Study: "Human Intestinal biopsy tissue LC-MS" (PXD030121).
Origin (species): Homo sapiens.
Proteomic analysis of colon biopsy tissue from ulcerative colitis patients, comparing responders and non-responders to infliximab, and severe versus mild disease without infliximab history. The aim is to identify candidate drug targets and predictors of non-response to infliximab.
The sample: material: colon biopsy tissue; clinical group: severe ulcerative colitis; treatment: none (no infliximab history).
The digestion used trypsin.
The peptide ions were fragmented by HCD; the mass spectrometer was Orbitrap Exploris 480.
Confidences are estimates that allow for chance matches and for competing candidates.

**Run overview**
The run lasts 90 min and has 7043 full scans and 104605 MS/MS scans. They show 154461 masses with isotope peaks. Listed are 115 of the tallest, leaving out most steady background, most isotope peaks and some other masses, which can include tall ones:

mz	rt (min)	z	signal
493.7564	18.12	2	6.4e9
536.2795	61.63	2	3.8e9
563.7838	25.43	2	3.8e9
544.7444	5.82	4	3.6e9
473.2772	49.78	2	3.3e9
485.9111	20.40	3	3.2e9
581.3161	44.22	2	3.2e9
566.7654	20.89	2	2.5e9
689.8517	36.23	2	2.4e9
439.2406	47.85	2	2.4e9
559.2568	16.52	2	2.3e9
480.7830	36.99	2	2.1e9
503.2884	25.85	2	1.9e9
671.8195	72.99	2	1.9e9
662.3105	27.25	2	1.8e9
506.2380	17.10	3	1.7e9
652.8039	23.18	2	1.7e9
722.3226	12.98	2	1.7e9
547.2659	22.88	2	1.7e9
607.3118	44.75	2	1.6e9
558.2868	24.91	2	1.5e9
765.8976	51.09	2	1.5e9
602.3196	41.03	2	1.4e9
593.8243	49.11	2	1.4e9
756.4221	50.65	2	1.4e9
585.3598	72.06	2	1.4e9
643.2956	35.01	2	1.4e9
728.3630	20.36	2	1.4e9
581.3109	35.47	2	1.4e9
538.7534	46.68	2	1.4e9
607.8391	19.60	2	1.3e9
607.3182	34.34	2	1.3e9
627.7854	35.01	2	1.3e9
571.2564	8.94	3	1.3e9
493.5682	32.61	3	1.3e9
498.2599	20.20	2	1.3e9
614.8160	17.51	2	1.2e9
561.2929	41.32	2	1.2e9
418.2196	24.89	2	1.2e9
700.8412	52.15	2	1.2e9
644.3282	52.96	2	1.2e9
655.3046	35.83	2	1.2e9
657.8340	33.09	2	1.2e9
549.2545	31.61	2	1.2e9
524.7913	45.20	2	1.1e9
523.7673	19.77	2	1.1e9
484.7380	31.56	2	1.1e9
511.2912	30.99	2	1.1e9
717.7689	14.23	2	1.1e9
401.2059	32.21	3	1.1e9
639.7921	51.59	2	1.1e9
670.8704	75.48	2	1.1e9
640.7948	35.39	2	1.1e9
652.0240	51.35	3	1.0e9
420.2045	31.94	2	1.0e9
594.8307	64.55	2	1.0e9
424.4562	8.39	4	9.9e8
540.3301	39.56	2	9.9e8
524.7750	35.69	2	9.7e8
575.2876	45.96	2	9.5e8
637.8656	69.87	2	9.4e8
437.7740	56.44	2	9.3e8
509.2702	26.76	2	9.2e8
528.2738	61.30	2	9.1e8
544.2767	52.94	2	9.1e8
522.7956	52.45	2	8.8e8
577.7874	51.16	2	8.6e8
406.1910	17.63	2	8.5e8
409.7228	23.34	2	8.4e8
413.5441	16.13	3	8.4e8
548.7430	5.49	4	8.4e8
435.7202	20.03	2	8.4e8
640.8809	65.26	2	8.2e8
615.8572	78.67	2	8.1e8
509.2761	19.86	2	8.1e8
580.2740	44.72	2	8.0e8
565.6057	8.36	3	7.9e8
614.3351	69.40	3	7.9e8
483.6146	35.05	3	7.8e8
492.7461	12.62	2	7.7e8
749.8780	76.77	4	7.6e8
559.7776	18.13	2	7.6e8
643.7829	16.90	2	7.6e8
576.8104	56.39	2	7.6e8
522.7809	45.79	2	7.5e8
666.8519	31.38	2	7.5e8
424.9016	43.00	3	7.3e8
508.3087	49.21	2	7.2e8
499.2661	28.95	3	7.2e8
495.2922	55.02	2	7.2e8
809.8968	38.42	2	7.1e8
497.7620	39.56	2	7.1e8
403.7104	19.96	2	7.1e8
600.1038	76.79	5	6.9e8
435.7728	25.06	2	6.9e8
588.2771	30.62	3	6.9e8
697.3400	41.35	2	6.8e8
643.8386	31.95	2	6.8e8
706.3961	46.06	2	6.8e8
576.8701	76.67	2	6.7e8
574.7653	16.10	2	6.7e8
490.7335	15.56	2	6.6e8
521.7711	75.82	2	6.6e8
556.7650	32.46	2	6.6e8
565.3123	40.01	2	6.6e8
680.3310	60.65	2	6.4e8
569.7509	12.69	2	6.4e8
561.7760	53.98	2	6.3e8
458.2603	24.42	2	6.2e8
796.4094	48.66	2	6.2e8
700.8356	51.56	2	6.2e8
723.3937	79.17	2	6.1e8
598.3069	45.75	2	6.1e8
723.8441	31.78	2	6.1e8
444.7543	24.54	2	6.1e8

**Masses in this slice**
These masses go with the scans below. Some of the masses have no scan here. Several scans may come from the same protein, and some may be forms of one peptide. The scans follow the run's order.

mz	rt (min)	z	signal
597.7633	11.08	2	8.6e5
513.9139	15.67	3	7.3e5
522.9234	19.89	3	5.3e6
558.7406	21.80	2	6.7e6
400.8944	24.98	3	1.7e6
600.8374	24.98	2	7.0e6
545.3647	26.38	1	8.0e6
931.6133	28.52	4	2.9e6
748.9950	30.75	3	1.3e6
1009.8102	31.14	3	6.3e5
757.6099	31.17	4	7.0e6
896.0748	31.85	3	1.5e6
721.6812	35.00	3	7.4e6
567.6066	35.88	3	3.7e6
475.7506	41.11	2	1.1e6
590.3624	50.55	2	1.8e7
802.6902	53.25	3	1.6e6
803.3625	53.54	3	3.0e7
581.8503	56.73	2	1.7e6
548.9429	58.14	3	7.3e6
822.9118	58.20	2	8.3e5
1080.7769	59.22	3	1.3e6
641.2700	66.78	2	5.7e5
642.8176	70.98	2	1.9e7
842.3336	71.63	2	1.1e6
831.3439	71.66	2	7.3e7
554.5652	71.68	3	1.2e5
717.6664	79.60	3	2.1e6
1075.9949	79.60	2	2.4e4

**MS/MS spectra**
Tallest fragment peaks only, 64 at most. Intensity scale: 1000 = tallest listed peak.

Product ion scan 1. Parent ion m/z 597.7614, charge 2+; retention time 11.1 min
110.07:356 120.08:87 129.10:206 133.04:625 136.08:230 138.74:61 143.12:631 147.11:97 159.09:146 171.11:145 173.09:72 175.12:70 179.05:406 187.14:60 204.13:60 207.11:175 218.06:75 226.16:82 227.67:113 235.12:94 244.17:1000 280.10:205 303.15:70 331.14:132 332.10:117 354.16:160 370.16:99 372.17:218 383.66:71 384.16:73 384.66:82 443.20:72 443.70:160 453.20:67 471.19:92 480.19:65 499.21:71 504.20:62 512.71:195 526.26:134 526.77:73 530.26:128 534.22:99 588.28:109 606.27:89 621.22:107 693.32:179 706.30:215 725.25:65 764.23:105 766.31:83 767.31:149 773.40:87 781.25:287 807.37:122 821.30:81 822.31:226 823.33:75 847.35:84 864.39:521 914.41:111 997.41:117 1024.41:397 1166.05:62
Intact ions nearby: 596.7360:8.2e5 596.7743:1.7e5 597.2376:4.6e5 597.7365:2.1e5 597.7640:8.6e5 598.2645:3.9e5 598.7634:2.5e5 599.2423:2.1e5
Best hit: GLC(cam)GNYNGDPK
P(correct): 0.99
Source protein: IgGFc-binding protein (FCGBP, Q9Y6R7)
Peak labels: [(129.10, "y1-H2O"), (133.04, "C(cam) immonium"), (136.08, "Y immonium"), (143.12, "a2"), (147.11, "y1"), (171.11, "b2"), (226.16, "y2-H2O"), (244.17, "y2"), (303.15, "a3"), (331.14, "b3"), (332.10, "internal C(cam)GN"), (504.20, "y9-NH3 2+"), (512.71, "y9 2+"), (530.26, "y5"), (693.32, "y6"), (807.37, "y7"), (847.35, "y8-NH3"), (864.39, "y8"), (1024.41, "y9")]

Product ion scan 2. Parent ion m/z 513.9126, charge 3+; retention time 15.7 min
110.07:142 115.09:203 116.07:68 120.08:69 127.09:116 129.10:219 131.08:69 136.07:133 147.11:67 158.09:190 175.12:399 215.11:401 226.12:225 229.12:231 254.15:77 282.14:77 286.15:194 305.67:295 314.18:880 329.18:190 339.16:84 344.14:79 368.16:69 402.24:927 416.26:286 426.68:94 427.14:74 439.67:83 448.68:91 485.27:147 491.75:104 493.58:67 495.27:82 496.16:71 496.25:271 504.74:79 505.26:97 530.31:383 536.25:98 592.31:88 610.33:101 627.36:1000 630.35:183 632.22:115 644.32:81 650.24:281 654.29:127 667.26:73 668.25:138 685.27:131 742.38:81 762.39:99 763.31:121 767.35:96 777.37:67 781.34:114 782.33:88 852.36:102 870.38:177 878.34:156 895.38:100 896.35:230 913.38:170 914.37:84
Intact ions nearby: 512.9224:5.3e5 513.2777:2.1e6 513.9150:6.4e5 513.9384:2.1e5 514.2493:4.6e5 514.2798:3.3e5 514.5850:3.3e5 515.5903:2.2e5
Best hit: EC(cam)HSK(carb)LDPQGAVR
P(correct): 0.90
Source protein: IgGFc-binding protein (FCGBP, Q9Y6R7)
Peak labels: [(110.07, "H immonium"), (158.09, "y1-NH3"), (175.12, "y1"), (226.12, "internal PQ"), (229.12, "internal LD"), (305.67, "y6-NH3 2+"), (314.18, "y6 2+"), (402.24, "y4"), (427.14, "b3"), (448.68, "b7-NH3 2+"), (496.16, "b4-H2O"), (530.31, "y5"), (610.33, "y6-NH3"), (627.36, "y6"), (667.26, "b5-H2O"), (668.25, "b5-NH3"), (685.27, "b5"), (742.38, "y7"), (896.35, "b7-NH3"), (913.38, "b7")]

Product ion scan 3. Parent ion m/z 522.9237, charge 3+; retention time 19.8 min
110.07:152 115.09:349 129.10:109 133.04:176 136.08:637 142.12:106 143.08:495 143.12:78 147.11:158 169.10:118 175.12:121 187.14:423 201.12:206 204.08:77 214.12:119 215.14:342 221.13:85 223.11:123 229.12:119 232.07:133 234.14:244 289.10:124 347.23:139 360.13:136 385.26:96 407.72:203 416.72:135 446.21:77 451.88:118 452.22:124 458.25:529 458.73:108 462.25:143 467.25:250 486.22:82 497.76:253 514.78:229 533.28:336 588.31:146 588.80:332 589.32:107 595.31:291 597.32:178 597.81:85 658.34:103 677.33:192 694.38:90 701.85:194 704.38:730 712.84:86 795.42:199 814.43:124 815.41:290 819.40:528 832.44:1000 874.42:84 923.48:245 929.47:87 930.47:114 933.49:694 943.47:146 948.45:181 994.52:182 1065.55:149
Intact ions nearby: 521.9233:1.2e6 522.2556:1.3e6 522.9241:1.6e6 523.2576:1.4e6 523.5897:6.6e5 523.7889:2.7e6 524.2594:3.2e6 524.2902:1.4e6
Best hit: AAAC(cam)QAAGATVHPWR
P(correct): 0.99
Source protein: IgGFc-binding protein (FCGBP, Q9Y6R7)
Peak labels: [(110.07, "H immonium"), (115.09, "a2"), (133.04, "C(cam) immonium"), (143.08, "b2"), (175.12, "y1"), (214.12, "b3"), (360.13, "internal AC(cam)Q"), (451.88, "y12 3+"), (452.22, "y12 3+ isotope"), (458.25, "y3"), (462.25, "y8 2+"), (497.76, "y9 2+"), (533.28, "y10 2+"), (588.31, "y11-H2O 2+"), (588.80, "y11-NH3 2+"), (595.31, "y4"), (597.32, "y11 2+"), (677.33, "y12 2+"), (694.38, "y5"), (712.84, "y13 2+"), (795.42, "y6"), (923.48, "y8"), (994.52, "y9"), (1065.55, "y10")]

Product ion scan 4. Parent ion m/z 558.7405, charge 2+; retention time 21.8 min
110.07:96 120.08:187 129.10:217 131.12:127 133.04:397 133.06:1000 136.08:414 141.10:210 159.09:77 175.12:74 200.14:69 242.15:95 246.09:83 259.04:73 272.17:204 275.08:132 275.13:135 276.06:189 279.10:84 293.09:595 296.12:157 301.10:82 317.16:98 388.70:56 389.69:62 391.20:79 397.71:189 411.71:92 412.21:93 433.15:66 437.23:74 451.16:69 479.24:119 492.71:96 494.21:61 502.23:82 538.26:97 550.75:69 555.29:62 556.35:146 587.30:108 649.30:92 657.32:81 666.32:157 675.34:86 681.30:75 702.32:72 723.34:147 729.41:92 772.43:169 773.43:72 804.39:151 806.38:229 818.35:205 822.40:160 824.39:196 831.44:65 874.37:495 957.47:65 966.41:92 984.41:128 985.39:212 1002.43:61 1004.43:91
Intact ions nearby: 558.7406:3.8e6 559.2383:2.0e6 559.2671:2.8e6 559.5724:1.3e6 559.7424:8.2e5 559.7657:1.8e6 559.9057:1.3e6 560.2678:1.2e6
Best hit: KFDFQGTC(cam)N
P(correct): 0.99
Source protein: IgGFc-binding protein (FCGBP, Q9Y6R7)
Peak labels: [(120.08, "F immonium"), (133.04, "C(cam) immonium"), (133.06, "y1"), (275.08, "y2-H2O"), (276.06, "y2-NH3"), (293.09, "y2"), (391.20, "b3"), (433.15, "y4-H2O"), (451.16, "y4"), (492.71, "b8 2+"), (538.26, "b4"), (649.30, "b5-NH3"), (666.32, "b5"), (723.34, "b6"), (806.38, "b7-H2O"), (824.39, "b7"), (966.41, "b8-H2O"), (984.41, "b8")]

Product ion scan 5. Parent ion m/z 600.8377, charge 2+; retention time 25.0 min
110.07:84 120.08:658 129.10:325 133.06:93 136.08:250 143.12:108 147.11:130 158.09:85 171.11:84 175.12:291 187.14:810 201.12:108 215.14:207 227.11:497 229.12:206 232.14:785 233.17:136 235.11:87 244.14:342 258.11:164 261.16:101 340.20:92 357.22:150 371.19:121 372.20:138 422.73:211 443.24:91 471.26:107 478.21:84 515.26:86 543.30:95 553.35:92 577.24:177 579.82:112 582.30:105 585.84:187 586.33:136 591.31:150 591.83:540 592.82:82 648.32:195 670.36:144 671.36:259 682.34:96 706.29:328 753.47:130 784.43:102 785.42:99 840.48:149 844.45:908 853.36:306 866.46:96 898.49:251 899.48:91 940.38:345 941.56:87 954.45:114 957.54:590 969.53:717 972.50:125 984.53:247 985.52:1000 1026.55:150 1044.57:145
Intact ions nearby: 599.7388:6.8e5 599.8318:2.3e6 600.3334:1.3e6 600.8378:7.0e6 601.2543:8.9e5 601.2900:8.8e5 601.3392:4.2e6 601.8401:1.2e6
Best hit: SRLPVSLSEGR
P(correct): 0.99
Source protein: IgGFc-binding protein (FCGBP, Q9Y6R7)
Peak labels: [(158.09, "y1-NH3"), (175.12, "y1"), (227.11, "b2-NH3"), (232.14, "y2"), (244.14, "b2"), (340.20, "b3-NH3"), (357.22, "b3"), (422.73, "y8 2+"), (553.35, "b5"), (591.83, "prec-H2O 2+"), (648.32, "y6"), (753.47, "b7"), (840.48, "b8"), (844.45, "y8"), (957.54, "y9"), (969.53, "b9"), (1026.55, "b10")]

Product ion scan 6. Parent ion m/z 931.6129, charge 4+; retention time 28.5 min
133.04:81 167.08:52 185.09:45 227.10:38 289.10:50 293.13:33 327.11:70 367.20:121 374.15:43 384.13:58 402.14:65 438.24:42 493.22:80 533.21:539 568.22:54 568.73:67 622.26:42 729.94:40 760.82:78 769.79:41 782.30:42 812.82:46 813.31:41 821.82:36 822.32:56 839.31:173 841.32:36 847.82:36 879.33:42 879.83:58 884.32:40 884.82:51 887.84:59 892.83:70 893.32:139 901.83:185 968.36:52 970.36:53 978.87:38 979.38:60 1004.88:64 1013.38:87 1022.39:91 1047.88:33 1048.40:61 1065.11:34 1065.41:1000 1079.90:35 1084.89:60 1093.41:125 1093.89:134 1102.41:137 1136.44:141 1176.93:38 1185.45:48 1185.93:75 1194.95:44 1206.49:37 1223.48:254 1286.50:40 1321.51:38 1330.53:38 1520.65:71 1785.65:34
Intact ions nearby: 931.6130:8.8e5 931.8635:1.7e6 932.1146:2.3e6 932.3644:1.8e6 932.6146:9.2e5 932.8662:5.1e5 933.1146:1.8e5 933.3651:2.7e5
Best hit: QC(cam)PAHSHYELC(cam)GDSC(cam)PGSC(cam)PSLSAPEGC(cam)ESAC(cam)R
P(correct): 0.90
Source protein: IgGFc-binding protein (FCGBP, Q9Y6R7)
Peak labels: [(133.04, "C(cam) immonium"), (167.08, "internal PS-H2O"), (185.09, "internal PS"), (227.10, "internal PE"), (289.10, "b2"), (402.14, "internal SC(cam)PG"), (493.22, "y4"), (533.21, "y9 2+"), (568.73, "y10 2+"), (622.26, "y5"), (760.82, "y14 2+"), (769.79, "b13-NH3 2+"), (782.30, "y6"), (812.82, "b14-H2O 2+"), (813.31, "b14-NH3 2+"), (821.82, "b14 2+"), (822.32, "b14 2+ isotope"), (839.31, "y7"), (892.83, "b15-H2O 2+"), (893.32, "b15-NH3 2+"), (901.83, "b15 2+"), (968.36, "y8"), (970.36, "b17-NH3 2+"), (978.87, "b17 2+"), (979.38, "b17 2+ isotope"), (1013.38, "b18-H2O 2+"), (1022.39, "b18 2+"), (1048.40, "y9-NH3"), (1065.41, "y9"), (1093.41, "b9-NH3"), (1093.89, "b19-NH3 2+"), (1102.41, "b19 2+"), (1136.44, "y10"), (1185.45, "b21-H2O 2+"), (1185.93, "b21-NH3 2+"), (1206.49, "b10-NH3"), (1223.48, "y11"), (1321.51, "b24-NH3 2+"), (1520.65, "y14"), (1785.65, "b15-NH3")]

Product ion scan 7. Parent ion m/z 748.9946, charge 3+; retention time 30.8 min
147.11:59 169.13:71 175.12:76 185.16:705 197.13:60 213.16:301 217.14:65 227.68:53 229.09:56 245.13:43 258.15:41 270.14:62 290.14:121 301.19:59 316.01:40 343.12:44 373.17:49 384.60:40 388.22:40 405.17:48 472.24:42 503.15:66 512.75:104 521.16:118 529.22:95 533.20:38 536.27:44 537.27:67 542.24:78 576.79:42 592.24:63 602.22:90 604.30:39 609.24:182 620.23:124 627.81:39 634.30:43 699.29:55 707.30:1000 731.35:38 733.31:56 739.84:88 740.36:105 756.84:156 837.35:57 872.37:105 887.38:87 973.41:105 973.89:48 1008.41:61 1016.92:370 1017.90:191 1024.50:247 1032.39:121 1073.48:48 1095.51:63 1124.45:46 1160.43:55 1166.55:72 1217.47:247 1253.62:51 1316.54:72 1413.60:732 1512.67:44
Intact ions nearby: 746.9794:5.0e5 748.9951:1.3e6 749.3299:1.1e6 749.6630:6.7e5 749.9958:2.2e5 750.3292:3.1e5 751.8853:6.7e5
Best hit: VLSGDTC(cam)VPVGQC(cam)GC(cam)LHDDR
P(correct): 0.99
Source protein: IgGFc-binding protein (FCGBP, Q9Y6R7)
Peak labels: [(169.13, "internal VP-CO"), (175.12, "y1"), (185.16, "a2"), (197.13, "internal VP"), (213.16, "b2"), (258.15, "internal LSG"), (290.14, "y2"), (373.17, "internal LSGD"), (405.17, "y3"), (472.24, "b5"), (542.24, "y4"), (609.24, "y10 2+"), (707.30, "y12 2+"), (756.84, "y13 2+"), (872.37, "y7"), (887.38, "y15 2+"), (973.41, "y17 2+"), (1016.92, "y18 2+"), (1032.39, "y8"), (1217.47, "y10"), (1316.54, "y11"), (1413.60, "y12"), (1512.67, "y13")]

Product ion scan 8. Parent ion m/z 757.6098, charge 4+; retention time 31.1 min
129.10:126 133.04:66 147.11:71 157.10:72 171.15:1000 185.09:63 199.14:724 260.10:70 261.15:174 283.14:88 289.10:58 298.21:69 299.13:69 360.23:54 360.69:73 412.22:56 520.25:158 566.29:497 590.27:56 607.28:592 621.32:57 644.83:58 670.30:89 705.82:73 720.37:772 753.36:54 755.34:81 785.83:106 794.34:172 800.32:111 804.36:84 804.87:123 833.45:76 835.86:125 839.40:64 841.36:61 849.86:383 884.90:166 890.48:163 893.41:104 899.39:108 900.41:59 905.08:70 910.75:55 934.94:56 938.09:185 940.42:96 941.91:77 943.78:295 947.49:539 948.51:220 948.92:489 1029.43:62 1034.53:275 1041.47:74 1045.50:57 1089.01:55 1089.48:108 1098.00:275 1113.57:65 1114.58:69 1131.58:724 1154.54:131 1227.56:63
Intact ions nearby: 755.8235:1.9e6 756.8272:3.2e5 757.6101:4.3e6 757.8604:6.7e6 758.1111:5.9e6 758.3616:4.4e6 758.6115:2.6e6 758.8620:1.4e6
Best hit: VVVC(cam)QEHSC(cam)KPGQVC(cam)QPSGGILSC(cam)VNK
P(correct): 0.99
Source protein: IgGFc-binding protein (FCGBP, Q9Y6R7)
Peak labels: [(129.10, "y1-H2O"), (133.04, "C(cam) immonium"), (147.11, "y1"), (157.10, "internal PS-CO"), (171.15, "a2"), (185.09, "internal PS"), (199.14, "b2"), (260.10, "internal VC(cam)"), (261.15, "y2"), (283.14, "internal PGQ"), (289.10, "internal C(cam)Q"), (298.21, "b3"), (299.13, "internal PSGG"), (360.23, "y3"), (360.69, "y6 2+"), (412.22, "internal PSGGI"), (520.25, "y4"), (566.29, "y11 2+"), (590.27, "b15 3+"), (607.28, "y5"), (621.32, "y12-H2O 2+"), (720.37, "y6"), (755.34, "b13 2+"), (804.87, "b14 2+"), (833.45, "y7"), (884.90, "b15 2+"), (890.48, "y8"), (910.75, "y24 3+"), (940.42, "b16-NH3 2+"), (943.78, "y25 3+"), (947.49, "y9"), (948.92, "b16 2+"), (1034.53, "y10"), (1089.48, "b20-NH3 2+"), (1098.00, "b20 2+"), (1113.57, "y11-H2O"), (1114.58, "y11-H2O isotope"), (1131.58, "y11"), (1154.54, "b21 2+"), (1227.56, "b10")]

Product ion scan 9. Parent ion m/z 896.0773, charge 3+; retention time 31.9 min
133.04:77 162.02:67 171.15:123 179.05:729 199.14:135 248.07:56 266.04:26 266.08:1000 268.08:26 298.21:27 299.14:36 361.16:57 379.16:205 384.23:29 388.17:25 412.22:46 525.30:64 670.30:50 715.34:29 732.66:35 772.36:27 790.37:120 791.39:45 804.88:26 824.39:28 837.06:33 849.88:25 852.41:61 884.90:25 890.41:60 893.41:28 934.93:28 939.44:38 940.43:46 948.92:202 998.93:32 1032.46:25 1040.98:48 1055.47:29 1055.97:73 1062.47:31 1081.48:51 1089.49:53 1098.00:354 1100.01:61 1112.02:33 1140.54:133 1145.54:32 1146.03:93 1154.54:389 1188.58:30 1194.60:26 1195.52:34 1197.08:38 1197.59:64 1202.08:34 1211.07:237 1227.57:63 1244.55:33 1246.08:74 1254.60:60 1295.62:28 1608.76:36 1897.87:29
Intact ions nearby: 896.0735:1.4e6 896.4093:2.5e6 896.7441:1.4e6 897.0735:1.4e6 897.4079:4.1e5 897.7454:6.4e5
Relative to scan 8, the neutral mass is about 341.20 Da lighter. Shared peaks include scan 8's b2, b3, b10, b14 2+, b15 2+, b16 2+, b20 2+ and b21 2+. Shifted by that mass: that scan's y4 to 179.05 (y1 here), y5 to 266.08 (y2 here), y6 to 379.16 (y3 here), y11 to 790.37 (y8 here).
Best hit: VVVC(cam)QEHSC(cam)KPGQVC(cam)QPSGGILSC(cam)
P(correct): 0.99
Source protein: IgGFc-binding protein (FCGBP, Q9Y6R7)
Peak labels: [(133.04, "C(cam) immonium"), (171.15, "a2"), (179.05, "y1"), (199.14, "b2"), (248.07, "y2-H2O"), (266.08, "y2"), (298.21, "b3"), (299.14, "internal PSGG"), (361.16, "y3-H2O"), (379.16, "y3"), (388.17, "internal VC(cam)Q"), (412.22, "internal PSGGI"), (525.30, "internal PSGGIL"), (670.30, "internal PGQVC(cam)Q"), (715.34, "b6"), (772.36, "y8-H2O"), (790.37, "y8"), (804.88, "b14 2+"), (852.41, "b7"), (884.90, "b15 2+"), (890.41, "prec-NH3 3+"), (939.44, "b8"), (940.43, "b16-NH3 2+"), (948.92, "b16 2+"), (1032.46, "b18-NH3 2+"), (1040.98, "b18 2+"), (1089.49, "b20-NH3 2+"), (1098.00, "b20 2+"), (1145.54, "b21-H2O 2+"), (1146.03, "b21-NH3 2+"), (1154.54, "b21 2+"), (1202.08, "b22-H2O 2+"), (1211.07, "b22 2+"), (1227.57, "b10"), (1244.55, "y22 2+"), (1246.08, "b23-NH3 2+"), (1254.60, "b23 2+"), (1608.76, "b14")]

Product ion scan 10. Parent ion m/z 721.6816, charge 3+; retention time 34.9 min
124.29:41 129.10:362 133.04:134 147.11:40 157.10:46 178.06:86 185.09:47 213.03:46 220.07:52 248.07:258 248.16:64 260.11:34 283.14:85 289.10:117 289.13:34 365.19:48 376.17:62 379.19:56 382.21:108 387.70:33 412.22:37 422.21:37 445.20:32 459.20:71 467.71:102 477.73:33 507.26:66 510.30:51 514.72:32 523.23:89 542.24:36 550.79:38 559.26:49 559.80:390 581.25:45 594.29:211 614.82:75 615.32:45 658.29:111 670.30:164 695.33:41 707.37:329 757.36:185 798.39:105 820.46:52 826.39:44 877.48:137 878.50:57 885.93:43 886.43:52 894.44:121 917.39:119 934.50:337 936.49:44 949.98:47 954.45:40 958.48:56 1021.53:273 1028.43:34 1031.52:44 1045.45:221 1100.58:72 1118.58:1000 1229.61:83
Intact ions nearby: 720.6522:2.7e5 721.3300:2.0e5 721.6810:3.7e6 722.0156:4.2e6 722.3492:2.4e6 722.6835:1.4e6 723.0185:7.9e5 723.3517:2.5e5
Best hit: SC(cam)KPGQVC(cam)QPSGGILSC(cam)VTK
P(correct): 0.99
Source protein: IgGFc-binding protein (FCGBP, Q9Y6R7)
Peak labels: [(129.10, "y1-H2O"), (133.04, "C(cam) immonium"), (147.11, "y1"), (157.10, "internal PS-CO"), (185.09, "internal PS"), (220.07, "a2"), (248.07, "b2"), (248.16, "y2"), (260.11, "internal VC(cam)"), (283.14, "internal PGQ"), (289.10, "internal C(cam)Q"), (289.13, "y5-NH3 2+"), (376.17, "b3"), (379.19, "b7 2+"), (382.21, "internal PGQV"), (412.22, "internal PSGGI"), (459.20, "b8 2+"), (507.26, "y4"), (514.72, "b9-NH3 2+"), (523.23, "b9 2+"), (542.24, "internal PGQVC(cam)"), (550.79, "y11-H2O 2+"), (559.80, "y11 2+"), (594.29, "y5"), (614.82, "y12-H2O 2+"), (615.32, "y12-NH3 2+"), (658.29, "b6"), (670.30, "internal PGQVC(cam)Q"), (695.33, "y13-NH3 2+"), (707.37, "y6"), (757.36, "b7"), (820.46, "y7"), (877.48, "y8"), (885.93, "y17-NH3 2+"), (886.43, "y17-NH3 2+ isotope"), (894.44, "y17 2+"), (917.39, "b8"), (934.50, "y9"), (949.98, "y18-NH3 2+"), (958.48, "y18 2+"), (1021.53, "y10"), (1028.43, "b9-NH3"), (1045.45, "b9"), (1100.58, "y11-H2O"), (1118.58, "y11"), (1229.61, "y12-NH3")]

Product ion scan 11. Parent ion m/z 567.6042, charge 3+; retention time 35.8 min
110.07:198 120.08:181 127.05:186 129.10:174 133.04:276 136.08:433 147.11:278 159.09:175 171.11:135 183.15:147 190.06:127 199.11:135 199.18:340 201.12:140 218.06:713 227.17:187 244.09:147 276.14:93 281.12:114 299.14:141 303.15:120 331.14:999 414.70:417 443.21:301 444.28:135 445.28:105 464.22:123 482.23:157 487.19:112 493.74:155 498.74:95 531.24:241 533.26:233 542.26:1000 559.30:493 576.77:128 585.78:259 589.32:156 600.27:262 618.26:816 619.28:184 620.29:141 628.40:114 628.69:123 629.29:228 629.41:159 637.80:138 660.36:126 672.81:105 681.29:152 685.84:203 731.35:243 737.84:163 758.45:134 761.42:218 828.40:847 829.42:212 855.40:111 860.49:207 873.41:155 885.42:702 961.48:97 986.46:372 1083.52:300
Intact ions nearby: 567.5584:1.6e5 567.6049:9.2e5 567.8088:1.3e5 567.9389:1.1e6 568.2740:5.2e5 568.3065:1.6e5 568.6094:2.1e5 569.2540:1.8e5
Best hit: C(cam)GLLSSPTGPLSSC(cam)HK
P(correct): 0.99
Source protein: IgGFc-binding protein (FCGBP, Q9Y6R7)
Peak labels: [(110.07, "H immonium"), (129.10, "y1-H2O"), (133.04, "a1"), (147.11, "y1"), (171.11, "internal GL"), (190.06, "a2"), (199.11, "internal PT"), (199.18, "internal LL-CO"), (201.12, "internal LS"), (218.06, "b2"), (227.17, "internal LL"), (303.15, "a3"), (331.14, "b3"), (414.70, "y7 2+"), (443.21, "y8 2+"), (493.74, "y9 2+"), (533.26, "y10-H2O 2+"), (542.26, "y10 2+"), (576.77, "y11-H2O 2+"), (585.78, "y11 2+"), (600.27, "b6-H2O"), (618.26, "y5"), (620.29, "y12-H2O 2+"), (629.29, "y12 2+"), (685.84, "y13 2+"), (731.35, "y6"), (828.40, "y7"), (855.40, "b9-H2O"), (873.41, "b9"), (885.42, "y8"), (986.46, "y9"), (1083.52, "y10")]

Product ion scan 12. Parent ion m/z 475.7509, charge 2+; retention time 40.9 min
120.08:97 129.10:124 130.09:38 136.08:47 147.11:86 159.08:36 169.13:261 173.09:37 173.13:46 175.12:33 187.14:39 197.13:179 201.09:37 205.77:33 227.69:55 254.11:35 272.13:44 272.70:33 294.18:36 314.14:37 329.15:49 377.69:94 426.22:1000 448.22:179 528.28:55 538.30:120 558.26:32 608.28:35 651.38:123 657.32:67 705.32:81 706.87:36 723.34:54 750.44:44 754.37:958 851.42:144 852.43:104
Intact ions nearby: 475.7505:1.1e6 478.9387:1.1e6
Best hit: VPPESFFK
P(correct): 0.99
Source protein: IgGFc-binding protein (FCGBP, Q9Y6R7)
Peak labels: [(120.08, "F immonium"), (129.10, "y1-H2O"), (130.09, "y1-NH3"), (147.11, "y1"), (169.13, "a2"), (197.13, "b2"), (294.18, "b3"), (377.69, "y6 2+"), (426.22, "y7 2+"), (528.28, "y4"), (558.26, "internal PPESF"), (657.32, "b6"), (705.32, "internal PPESFF"), (754.37, "y6"), (851.42, "y7")]

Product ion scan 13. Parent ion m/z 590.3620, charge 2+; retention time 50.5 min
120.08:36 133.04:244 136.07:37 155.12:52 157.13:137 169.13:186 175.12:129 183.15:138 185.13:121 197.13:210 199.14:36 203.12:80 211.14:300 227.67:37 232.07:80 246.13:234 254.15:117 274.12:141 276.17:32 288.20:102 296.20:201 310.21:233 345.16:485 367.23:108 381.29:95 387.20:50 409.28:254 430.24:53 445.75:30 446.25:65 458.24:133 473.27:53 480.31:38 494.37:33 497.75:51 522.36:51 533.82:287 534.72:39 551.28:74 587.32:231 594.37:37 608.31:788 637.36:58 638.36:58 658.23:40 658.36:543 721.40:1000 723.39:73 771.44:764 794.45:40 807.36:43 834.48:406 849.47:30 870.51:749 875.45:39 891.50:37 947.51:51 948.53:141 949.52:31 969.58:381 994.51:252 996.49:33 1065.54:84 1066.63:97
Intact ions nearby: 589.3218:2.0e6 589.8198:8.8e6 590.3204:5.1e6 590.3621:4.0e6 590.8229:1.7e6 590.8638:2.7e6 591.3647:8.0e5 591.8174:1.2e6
Best hit: LPVVLANGQIR
P(correct): 0.99
Source protein: IgGFc-binding protein (FCGBP, Q9Y6R7)
Peak labels: [(175.12, "y1"), (183.15, "a2"), (211.14, "b2"), (288.20, "y2"), (296.20, "internal PVV"), (310.21, "b3"), (381.29, "a4"), (409.28, "b4"), (480.31, "internal PVVLA"), (533.82, "y10 2+"), (587.32, "y5"), (658.36, "y6"), (771.44, "y7"), (870.51, "y8"), (969.58, "y9"), (1066.63, "y10")]

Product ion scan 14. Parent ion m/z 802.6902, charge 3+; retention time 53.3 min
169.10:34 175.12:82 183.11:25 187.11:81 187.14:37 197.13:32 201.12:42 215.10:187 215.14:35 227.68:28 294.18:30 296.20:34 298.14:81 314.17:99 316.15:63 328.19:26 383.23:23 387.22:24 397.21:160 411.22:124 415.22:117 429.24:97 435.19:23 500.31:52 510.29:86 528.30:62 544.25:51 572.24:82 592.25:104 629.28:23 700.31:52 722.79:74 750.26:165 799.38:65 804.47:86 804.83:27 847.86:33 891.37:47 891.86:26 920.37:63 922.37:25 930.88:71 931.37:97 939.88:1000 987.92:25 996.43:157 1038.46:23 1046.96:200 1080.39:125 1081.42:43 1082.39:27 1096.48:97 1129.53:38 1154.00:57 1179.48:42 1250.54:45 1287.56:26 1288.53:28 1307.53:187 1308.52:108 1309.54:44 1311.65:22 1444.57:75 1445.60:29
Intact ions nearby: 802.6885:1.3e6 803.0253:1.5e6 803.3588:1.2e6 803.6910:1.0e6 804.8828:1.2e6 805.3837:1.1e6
Best hit: VDVTLPSSYHGAVC(cam)GLC(cam)GNM(ox)D(-h2o)R
P(correct): 0.85
Other possibilities: anything else (confidence 0.15)
Source protein: IgGFc-binding protein (FCGBP, Q9Y6R7)
Peak labels: [(175.12, "y1"), (183.11, "internal VT-H2O"), (187.11, "a2"), (187.14, "internal TL-CO"), (197.13, "internal TL-H2O"), (201.12, "internal VT"), (215.10, "b2"), (215.14, "internal TL"), (298.14, "internal DVT-H2O"), (314.17, "b3"), (316.15, "internal DVT"), (387.22, "a4"), (397.21, "b4-H2O"), (415.22, "b4"), (429.24, "internal DVTL"), (435.19, "internal PSSY"), (500.31, "a5"), (510.29, "b5-H2O"), (528.30, "b5"), (572.24, "internal PSSYH"), (722.79, "y13 2+"), (750.26, "y6"), (847.86, "y15 2+"), (891.37, "y16 2+"), (920.37, "y8"), (930.88, "y17-H2O 2+"), (931.37, "y17-NH3 2+"), (939.88, "y17 2+"), (987.92, "y18-NH3 2+"), (996.43, "y18 2+"), (1046.96, "y19 2+"), (1080.39, "y9"), (1096.48, "y20 2+"), (1154.00, "y21 2+"), (1179.48, "y10"), (1307.53, "y12"), (1444.57, "y13")]

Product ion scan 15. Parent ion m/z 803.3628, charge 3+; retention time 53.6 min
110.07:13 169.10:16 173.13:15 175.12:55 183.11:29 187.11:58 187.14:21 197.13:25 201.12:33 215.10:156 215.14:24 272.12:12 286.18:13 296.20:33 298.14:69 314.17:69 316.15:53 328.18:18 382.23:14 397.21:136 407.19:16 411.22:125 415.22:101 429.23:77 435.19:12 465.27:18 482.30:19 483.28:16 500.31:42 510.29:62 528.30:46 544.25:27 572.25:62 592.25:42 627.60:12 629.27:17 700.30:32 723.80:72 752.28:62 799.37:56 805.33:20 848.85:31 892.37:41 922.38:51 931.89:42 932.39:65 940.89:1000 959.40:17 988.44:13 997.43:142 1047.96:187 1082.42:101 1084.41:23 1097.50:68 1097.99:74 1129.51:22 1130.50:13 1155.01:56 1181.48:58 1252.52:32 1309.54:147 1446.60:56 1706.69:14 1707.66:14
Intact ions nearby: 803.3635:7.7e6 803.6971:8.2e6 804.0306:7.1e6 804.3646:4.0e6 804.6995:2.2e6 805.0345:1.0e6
Compared with scan 14, the neutral mass is about 2.02 Da heavier. Recurring here: scan 14's b2, b3, b4, b5 and y1. Shifted by that mass: scan 14's y6 to 752.28, y8 to 922.38, y9 to 1082.42, y10 to 1181.48, y12 to 1309.54.
Best hit: VDVTLPSSYHGAVC(cam)GLC(cam)GNMDR
P(correct): 0.99
Source protein: IgGFc-binding protein (FCGBP, Q9Y6R7)
Peak labels: [(110.07, "H immonium"), (173.13, "internal VT-CO"), (175.12, "y1"), (183.11, "internal VT-H2O"), (187.11, "a2"), (187.14, "internal TL-CO"), (197.13, "internal TL-H2O"), (201.12, "internal VT"), (215.10, "b2"), (215.14, "internal TL"), (272.12, "internal PSS"), (286.18, "a3"), (298.14, "internal DVT-H2O"), (314.17, "b3"), (316.15, "internal DVT"), (397.21, "b4-H2O"), (415.22, "b4"), (429.23, "internal DVTL"), (435.19, "internal PSSY"), (500.31, "a5"), (510.29, "b5-H2O"), (528.30, "b5"), (572.25, "internal PSSYH"), (592.25, "y5"), (629.27, "internal PSSYHG"), (723.80, "y13 2+"), (752.28, "y6"), (805.33, "y14 2+"), (848.85, "y15 2+"), (892.37, "y16 2+"), (922.38, "y8"), (931.89, "y17-H2O 2+"), (932.39, "y17-NH3 2+"), (940.89, "y17 2+"), (988.44, "y18-H2O 2+"), (997.43, "y18 2+"), (1047.96, "y19 2+"), (1082.42, "y9"), (1097.50, "y20 2+"), (1155.01, "y21 2+"), (1181.48, "y10"), (1252.52, "y11"), (1309.54, "y12"), (1446.60, "y13")]

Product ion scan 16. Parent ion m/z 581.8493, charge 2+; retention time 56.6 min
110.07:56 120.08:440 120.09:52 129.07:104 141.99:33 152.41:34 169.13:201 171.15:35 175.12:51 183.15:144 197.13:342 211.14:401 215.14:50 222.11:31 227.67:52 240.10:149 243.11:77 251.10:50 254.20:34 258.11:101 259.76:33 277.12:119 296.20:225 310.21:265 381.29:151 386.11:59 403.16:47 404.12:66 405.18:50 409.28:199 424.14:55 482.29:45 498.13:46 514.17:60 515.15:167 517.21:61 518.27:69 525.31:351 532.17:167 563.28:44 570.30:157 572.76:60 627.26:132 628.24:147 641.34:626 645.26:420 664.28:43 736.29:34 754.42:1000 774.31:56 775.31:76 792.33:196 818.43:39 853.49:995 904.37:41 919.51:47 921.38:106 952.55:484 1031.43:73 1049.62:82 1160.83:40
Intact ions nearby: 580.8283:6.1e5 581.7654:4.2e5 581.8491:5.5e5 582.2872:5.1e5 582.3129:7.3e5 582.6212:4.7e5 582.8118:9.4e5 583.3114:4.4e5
Best hit: LPVVLAN(-nh3)GQIR
P(correct): 0.40
Other possibilities: LPVVLANGQ(-nh3)IR (confidence 0.35); anything else (confidence 0.25)
These differ only in where the modification sits.
Source protein: IgGFc-binding protein (FCGBP, Q9Y6R7), if the peptide is right
Peak labels (top candidate): [(169.13, "internal PV-CO"), (175.12, "y1"), (183.15, "a2"), (197.13, "internal PV"), (211.14, "b2"), (296.20, "internal PVV"), (310.21, "b3"), (381.29, "a4"), (409.28, "b4"), (525.31, "y10 2+"), (570.30, "y5"), (641.34, "y6"), (754.42, "y7"), (853.49, "y8"), (952.55, "y9")]

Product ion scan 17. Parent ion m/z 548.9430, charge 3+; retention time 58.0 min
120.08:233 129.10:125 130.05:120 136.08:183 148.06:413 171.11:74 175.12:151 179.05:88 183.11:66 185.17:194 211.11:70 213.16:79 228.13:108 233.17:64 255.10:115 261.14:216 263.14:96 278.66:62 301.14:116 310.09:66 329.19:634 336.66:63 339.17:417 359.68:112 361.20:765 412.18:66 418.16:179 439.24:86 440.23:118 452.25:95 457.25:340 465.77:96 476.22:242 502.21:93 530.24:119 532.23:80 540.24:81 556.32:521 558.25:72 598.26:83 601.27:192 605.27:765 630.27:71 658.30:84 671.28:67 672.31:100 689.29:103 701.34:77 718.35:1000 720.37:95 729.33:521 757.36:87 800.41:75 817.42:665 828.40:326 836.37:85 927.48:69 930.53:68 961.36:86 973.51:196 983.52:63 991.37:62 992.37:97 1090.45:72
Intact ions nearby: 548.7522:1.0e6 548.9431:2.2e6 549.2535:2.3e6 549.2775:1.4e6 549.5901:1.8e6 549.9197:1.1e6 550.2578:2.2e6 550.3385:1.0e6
Best hit: VAAC(cam)QAAGVVIEDWR
P(correct): 0.99
Source protein: IgGFc-binding protein (FCGBP, Q9Y6R7)
Peak labels: [(171.11, "b2"), (175.12, "y1"), (185.17, "internal VI-CO"), (213.16, "internal VI"), (228.13, "internal AGV"), (359.68, "y5 2+"), (361.20, "y2"), (476.22, "y3"), (530.24, "b5"), (601.27, "b6"), (605.27, "y4"), (672.31, "b7"), (701.34, "a8"), (718.35, "y5"), (729.33, "b8"), (800.41, "a9"), (817.42, "y6"), (828.40, "b9"), (927.48, "b10"), (973.51, "y8")]

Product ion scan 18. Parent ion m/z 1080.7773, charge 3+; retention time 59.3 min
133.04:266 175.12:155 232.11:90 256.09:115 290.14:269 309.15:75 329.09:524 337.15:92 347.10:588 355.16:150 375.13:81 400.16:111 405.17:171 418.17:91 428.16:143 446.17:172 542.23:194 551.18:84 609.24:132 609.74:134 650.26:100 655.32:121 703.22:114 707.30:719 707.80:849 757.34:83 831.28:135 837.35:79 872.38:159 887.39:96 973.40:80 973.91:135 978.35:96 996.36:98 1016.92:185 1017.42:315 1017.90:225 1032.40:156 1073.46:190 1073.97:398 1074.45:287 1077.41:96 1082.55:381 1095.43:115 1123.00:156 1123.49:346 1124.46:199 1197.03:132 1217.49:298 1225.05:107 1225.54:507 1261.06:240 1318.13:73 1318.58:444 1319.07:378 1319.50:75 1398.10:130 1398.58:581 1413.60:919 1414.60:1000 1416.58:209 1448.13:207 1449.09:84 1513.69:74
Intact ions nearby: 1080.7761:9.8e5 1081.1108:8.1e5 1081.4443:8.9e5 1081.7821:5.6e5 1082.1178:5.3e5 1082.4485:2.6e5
Relative to scan 7, the neutral mass is about 995.35 Da heavier. Shared peaks include that scan's y8, y10, y10 2+, y12, y12 2+, y15 2+, y17 2+ and y18 2+.
Best hit: EGC(cam)VC(cam)DAGFVLSGDTC(cam)VPVGQC(cam)GC(cam)LHDDR
P(correct): 0.99
Source protein: IgGFc-binding protein (FCGBP, Q9Y6R7)
Peak labels: [(133.04, "C(cam) immonium"), (175.12, "y1"), (290.14, "y2"), (329.09, "b3-H2O"), (347.10, "b3"), (375.13, "internal VC(cam)D"), (405.17, "y3"), (418.17, "a4"), (428.16, "b4-H2O"), (446.17, "b4"), (542.23, "y4"), (609.24, "y10 2+"), (609.74, "y10 2+ isotope"), (650.26, "y11-NH3 2+"), (655.32, "y5"), (703.22, "b6-H2O"), (707.30, "y12 2+"), (707.80, "y12 2+ isotope"), (831.28, "b8-H2O"), (872.38, "y7"), (887.39, "y15 2+"), (973.40, "y17 2+"), (973.91, "y17 2+ isotope"), (978.35, "b9-H2O"), (996.36, "b9"), (1016.92, "y18 2+"), (1017.42, "y18 2+ isotope"), (1032.40, "y8"), (1073.46, "y19 2+"), (1077.41, "b10-H2O"), (1095.43, "b10"), (1123.00, "y20 2+"), (1217.49, "y10"), (1225.05, "y22 2+"), (1398.10, "y25 2+"), (1413.60, "y12"), (1414.60, "y12 isotope")]

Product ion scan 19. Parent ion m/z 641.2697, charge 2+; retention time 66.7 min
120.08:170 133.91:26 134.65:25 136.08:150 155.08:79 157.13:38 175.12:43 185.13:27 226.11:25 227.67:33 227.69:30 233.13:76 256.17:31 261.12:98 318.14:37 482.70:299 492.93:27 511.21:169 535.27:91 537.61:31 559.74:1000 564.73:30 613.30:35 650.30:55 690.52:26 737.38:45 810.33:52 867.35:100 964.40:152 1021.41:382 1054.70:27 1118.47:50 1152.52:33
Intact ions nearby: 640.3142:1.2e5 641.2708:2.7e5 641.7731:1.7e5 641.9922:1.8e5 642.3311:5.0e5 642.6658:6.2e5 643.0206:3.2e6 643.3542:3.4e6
Best hit: YPGPGC(cam)DSLC(cam)R
P(correct): 0.99
Source protein: IgGFc-binding protein (FCGBP, Q9Y6R7)
Peak labels: [(136.08, "Y immonium"), (155.08, "internal PG"), (175.12, "y1"), (233.13, "a2"), (261.12, "b2"), (318.14, "b3"), (482.70, "y8 2+"), (511.21, "y9 2+"), (535.27, "y4"), (559.74, "y10 2+"), (650.30, "y5"), (810.33, "y6"), (867.35, "y7"), (964.40, "y8"), (1021.41, "y9"), (1118.47, "y10")]

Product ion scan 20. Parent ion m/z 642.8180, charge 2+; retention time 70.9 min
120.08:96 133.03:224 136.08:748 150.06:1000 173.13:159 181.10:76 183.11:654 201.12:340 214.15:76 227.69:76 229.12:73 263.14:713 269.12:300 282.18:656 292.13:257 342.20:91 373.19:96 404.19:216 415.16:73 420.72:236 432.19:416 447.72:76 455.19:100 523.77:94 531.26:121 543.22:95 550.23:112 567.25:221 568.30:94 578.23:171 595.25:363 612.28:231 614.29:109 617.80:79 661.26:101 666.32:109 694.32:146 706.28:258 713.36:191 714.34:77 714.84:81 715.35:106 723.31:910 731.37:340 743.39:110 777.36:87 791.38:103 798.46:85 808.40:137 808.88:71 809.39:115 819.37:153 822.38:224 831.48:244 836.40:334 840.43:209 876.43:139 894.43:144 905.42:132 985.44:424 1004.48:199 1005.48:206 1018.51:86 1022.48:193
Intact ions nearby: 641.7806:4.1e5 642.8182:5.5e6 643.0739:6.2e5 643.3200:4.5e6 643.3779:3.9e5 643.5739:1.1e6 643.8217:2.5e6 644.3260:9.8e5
Best hit: VTVPGNYYQLM
P(correct): 0.99
Source protein: IgGFc-binding protein (FCGBP, Q9Y6R7)
Peak labels: [(136.08, "Y immonium"), (150.06, "y1"), (173.13, "a2"), (183.11, "b2-H2O"), (201.12, "b2"), (263.14, "y2"), (269.12, "internal PGN"), (282.18, "b3-H2O"), (292.13, "internal YQ"), (373.19, "y3-H2O"), (432.19, "internal PGNY"), (455.19, "internal YYQ"), (568.30, "b6"), (595.25, "internal PGNYY"), (713.36, "b7-H2O"), (714.34, "b7-NH3"), (723.31, "internal PGNYYQ"), (731.37, "b7"), (876.43, "b8-H2O"), (894.43, "b8"), (985.44, "y8"), (1004.48, "b9-H2O"), (1005.48, "b9-H2O isotope"), (1022.48, "b9")]

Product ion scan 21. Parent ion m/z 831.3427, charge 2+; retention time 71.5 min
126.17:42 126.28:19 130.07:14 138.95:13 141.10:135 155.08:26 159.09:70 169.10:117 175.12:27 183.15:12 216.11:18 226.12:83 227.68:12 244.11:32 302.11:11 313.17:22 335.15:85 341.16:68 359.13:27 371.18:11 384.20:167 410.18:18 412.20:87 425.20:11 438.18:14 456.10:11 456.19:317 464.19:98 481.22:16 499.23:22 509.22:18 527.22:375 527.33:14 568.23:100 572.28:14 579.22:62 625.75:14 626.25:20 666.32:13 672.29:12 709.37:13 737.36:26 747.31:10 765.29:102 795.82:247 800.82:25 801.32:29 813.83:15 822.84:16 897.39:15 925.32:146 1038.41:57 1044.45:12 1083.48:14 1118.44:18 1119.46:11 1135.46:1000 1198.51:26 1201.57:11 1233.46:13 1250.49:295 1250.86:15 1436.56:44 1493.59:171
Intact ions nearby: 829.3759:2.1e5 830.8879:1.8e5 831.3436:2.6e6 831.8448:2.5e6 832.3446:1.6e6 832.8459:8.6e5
Best hit: APGWDPLC(cam)WDEC(cam)R
P(correct): 0.99
Source protein: IgGFc-binding protein (FCGBP, Q9Y6R7)
Peak labels: [(141.10, "a2"), (155.08, "internal PG"), (159.09, "W immonium"), (169.10, "b2"), (175.12, "y1"), (216.11, "internal GW-CO"), (226.12, "b3"), (244.11, "internal GW"), (302.11, "internal WD"), (335.15, "y2"), (341.16, "internal PGW"), (359.13, "internal GWD"), (384.20, "a4"), (412.20, "b4"), (456.19, "internal PGWD"), (464.19, "y3"), (499.23, "a5"), (527.22, "b5"), (568.23, "y8 2+"), (579.22, "y4"), (625.75, "y9 2+"), (626.25, "y9 2+ isotope"), (666.32, "internal PGWDPL"), (709.37, "a7"), (737.36, "b7"), (765.29, "y5"), (795.82, "y12 2+"), (801.32, "internal PLC(cam)WDE"), (897.39, "b8"), (925.32, "y6"), (1038.41, "y7"), (1118.44, "y8-NH3"), (1135.46, "y8"), (1198.51, "b10"), (1233.46, "y9-NH3"), (1250.49, "y9"), (1436.56, "y10"), (1493.59, "y11")]

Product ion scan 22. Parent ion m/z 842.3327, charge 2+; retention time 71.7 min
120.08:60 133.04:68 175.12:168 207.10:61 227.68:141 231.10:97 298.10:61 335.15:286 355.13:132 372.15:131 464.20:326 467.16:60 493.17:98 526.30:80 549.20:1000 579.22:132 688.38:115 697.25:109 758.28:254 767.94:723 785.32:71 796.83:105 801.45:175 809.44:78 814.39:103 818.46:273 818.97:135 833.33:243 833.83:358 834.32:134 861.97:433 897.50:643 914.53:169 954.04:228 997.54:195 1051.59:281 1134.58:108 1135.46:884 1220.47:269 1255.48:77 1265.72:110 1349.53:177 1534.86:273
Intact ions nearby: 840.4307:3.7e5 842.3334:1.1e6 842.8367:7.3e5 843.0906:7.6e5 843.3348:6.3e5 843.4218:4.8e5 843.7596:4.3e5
Compared with scan 21, this peptide measures about 21.98 Da heavier. The peaks in common include that scan's y1, y2, y3, y4 and y8. Shifted by that mass: scan 21's b5 to 549.20, b10 to 1220.47.
Best hit: APGWDPLC(cam)WDEC(cam)R plus a sodium ion in place of a proton (+21.982 Da), site not determined
P(correct): 0.90
Source protein: IgGFc-binding protein (FCGBP, Q9Y6R7)
Peak labels: [(133.04, "C(cam) immonium"), (175.12, "y1"), (335.15, "y2"), (464.20, "y3"), (549.20, "b5"), (579.22, "y4"), (758.28, "y11 2+"), (833.33, "prec-H2O 2+"), (833.83, "prec-H2O 2+ isotope"), (1135.46, "y8"), (1220.47, "b10"), (1349.53, "b11")]

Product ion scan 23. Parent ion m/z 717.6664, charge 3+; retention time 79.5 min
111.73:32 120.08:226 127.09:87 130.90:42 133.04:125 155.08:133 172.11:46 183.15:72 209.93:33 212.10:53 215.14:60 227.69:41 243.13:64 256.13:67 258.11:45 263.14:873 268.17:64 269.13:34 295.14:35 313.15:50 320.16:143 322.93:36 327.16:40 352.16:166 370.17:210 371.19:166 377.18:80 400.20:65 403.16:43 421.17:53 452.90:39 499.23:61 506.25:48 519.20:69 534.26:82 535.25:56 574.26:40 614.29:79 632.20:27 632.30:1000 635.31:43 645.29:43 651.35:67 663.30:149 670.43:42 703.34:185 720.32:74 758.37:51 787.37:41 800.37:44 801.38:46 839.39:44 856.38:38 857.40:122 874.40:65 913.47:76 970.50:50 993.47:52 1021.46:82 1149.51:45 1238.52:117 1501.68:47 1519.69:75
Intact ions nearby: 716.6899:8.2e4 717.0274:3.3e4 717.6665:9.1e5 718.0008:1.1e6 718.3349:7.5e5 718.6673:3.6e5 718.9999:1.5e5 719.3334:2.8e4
Best hit: LEQYEGPGFC(cam)GPLAPGTGGPF
P(correct): 0.99
Source protein: IgGFc-binding protein (FCGBP, Q9Y6R7)
Peak labels: [(120.08, "F immonium"), (127.09, "internal GP-CO"), (133.04, "C(cam) immonium"), (155.08, "internal GP"), (212.10, "internal GPG"), (215.14, "a2"), (243.13, "b2"), (258.11, "internal EQ"), (263.14, "y2"), (268.17, "internal GPL"), (313.15, "internal PGTG"), (320.16, "y3"), (370.17, "internal PGTGG"), (371.19, "b3"), (377.18, "y4"), (421.17, "internal EQY"), (519.20, "internal PGFC(cam)G"), (534.26, "b4"), (535.25, "y6"), (614.29, "y7-H2O"), (632.30, "y7"), (635.31, "a5"), (645.29, "b5-H2O"), (663.30, "b5"), (703.34, "y8"), (720.32, "b6"), (856.38, "b8-H2O"), (874.40, "b8"), (913.47, "y10"), (970.50, "y11"), (993.47, "a9"), (1021.46, "b9"), (1238.52, "b11"), (1501.68, "b14-H2O"), (1519.69, "b14")]

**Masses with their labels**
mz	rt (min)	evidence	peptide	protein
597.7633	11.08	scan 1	GLC(cam)GNYNGDPK	FCGBP
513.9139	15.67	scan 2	EC(cam)HSK(carb)LDPQGAVR	FCGBP
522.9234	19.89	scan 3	AAAC(cam)QAAGATVHPWR	FCGBP
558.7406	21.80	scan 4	KFDFQGTC(cam)N	FCGBP
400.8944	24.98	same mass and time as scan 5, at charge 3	SRLPVSLSEGR	FCGBP
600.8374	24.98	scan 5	SRLPVSLSEGR	FCGBP
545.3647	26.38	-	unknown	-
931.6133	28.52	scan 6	QC(cam)PAHSHYELC(cam)GDSC(cam)PGSC(cam)PSLSAPEGC(cam)ESAC(cam)R	FCGBP
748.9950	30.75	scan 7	VLSGDTC(cam)VPVGQC(cam)GC(cam)LHDDR	FCGBP
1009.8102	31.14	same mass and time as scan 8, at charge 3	VVVC(cam)QEHSC(cam)KPGQVC(cam)QPSGGILSC(cam)VNK	FCGBP
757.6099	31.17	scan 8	VVVC(cam)QEHSC(cam)KPGQVC(cam)QPSGGILSC(cam)VNK	FCGBP
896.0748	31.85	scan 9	VVVC(cam)QEHSC(cam)KPGQVC(cam)QPSGGILSC(cam)	FCGBP
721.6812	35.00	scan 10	SC(cam)KPGQVC(cam)QPSGGILSC(cam)VTK	FCGBP
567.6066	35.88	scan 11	C(cam)GLLSSPTGPLSSC(cam)HK	FCGBP
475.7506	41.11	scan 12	VPPESFFK	FCGBP
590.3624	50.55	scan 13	LPVVLANGQIR	FCGBP
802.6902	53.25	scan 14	VDVTLPSSYHGAVC(cam)GLC(cam)GNM(ox)D(-h2o)R	FCGBP
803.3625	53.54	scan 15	VDVTLPSSYHGAVC(cam)GLC(cam)GNMDR	FCGBP
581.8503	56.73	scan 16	LPVVLAN(-nh3)GQIR (only a guess)	FCGBP, if the peptide is right
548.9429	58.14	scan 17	VAAC(cam)QAAGVVIEDWR	FCGBP
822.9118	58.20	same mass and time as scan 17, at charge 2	VAAC(cam)QAAGVVIEDWR	FCGBP
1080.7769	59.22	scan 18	EGC(cam)VC(cam)DAGFVLSGDTC(cam)VPVGQC(cam)GC(cam)LHDDR	FCGBP
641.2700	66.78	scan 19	YPGPGC(cam)DSLC(cam)R	FCGBP
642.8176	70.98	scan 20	VTVPGNYYQLM	FCGBP
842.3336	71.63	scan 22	APGWDPLC(cam)WDEC(cam)R and a sodium ion in place of a proton (+21.982 Da), position not fixed by the fragments	FCGBP
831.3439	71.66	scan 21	APGWDPLC(cam)WDEC(cam)R	FCGBP
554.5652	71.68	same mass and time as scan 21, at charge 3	APGWDPLC(cam)WDEC(cam)R	FCGBP
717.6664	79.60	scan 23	LEQYEGPGFC(cam)GPLAPGTGGPF	FCGBP
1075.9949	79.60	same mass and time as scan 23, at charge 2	LEQYEGPGFC(cam)GPLAPGTGGPF	FCGBP

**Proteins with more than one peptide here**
- Scans 1, 2, 3, 4, 5, 6, 7, 8, 9, 10, 11, 12, 13, 14, 15, 17, 18, 19, 20, 21, 22 and 23: 20 peptides of IgGFc-binding protein (FCGBP, Q9Y6R7). These scans cover residues 557-567, 1077-1089, 1113-1127, 1338-1348, 1388-1398, 1461-1476, 1623-1642, 1688-1696, 1799-1820, 1846-1858, 1869-1889, 1896-1903, 1927-1941, 2336-2397, 2406-2416, 2577-2587 and 2817-2843 of its 5405 residues. Scan 16 may belong here too.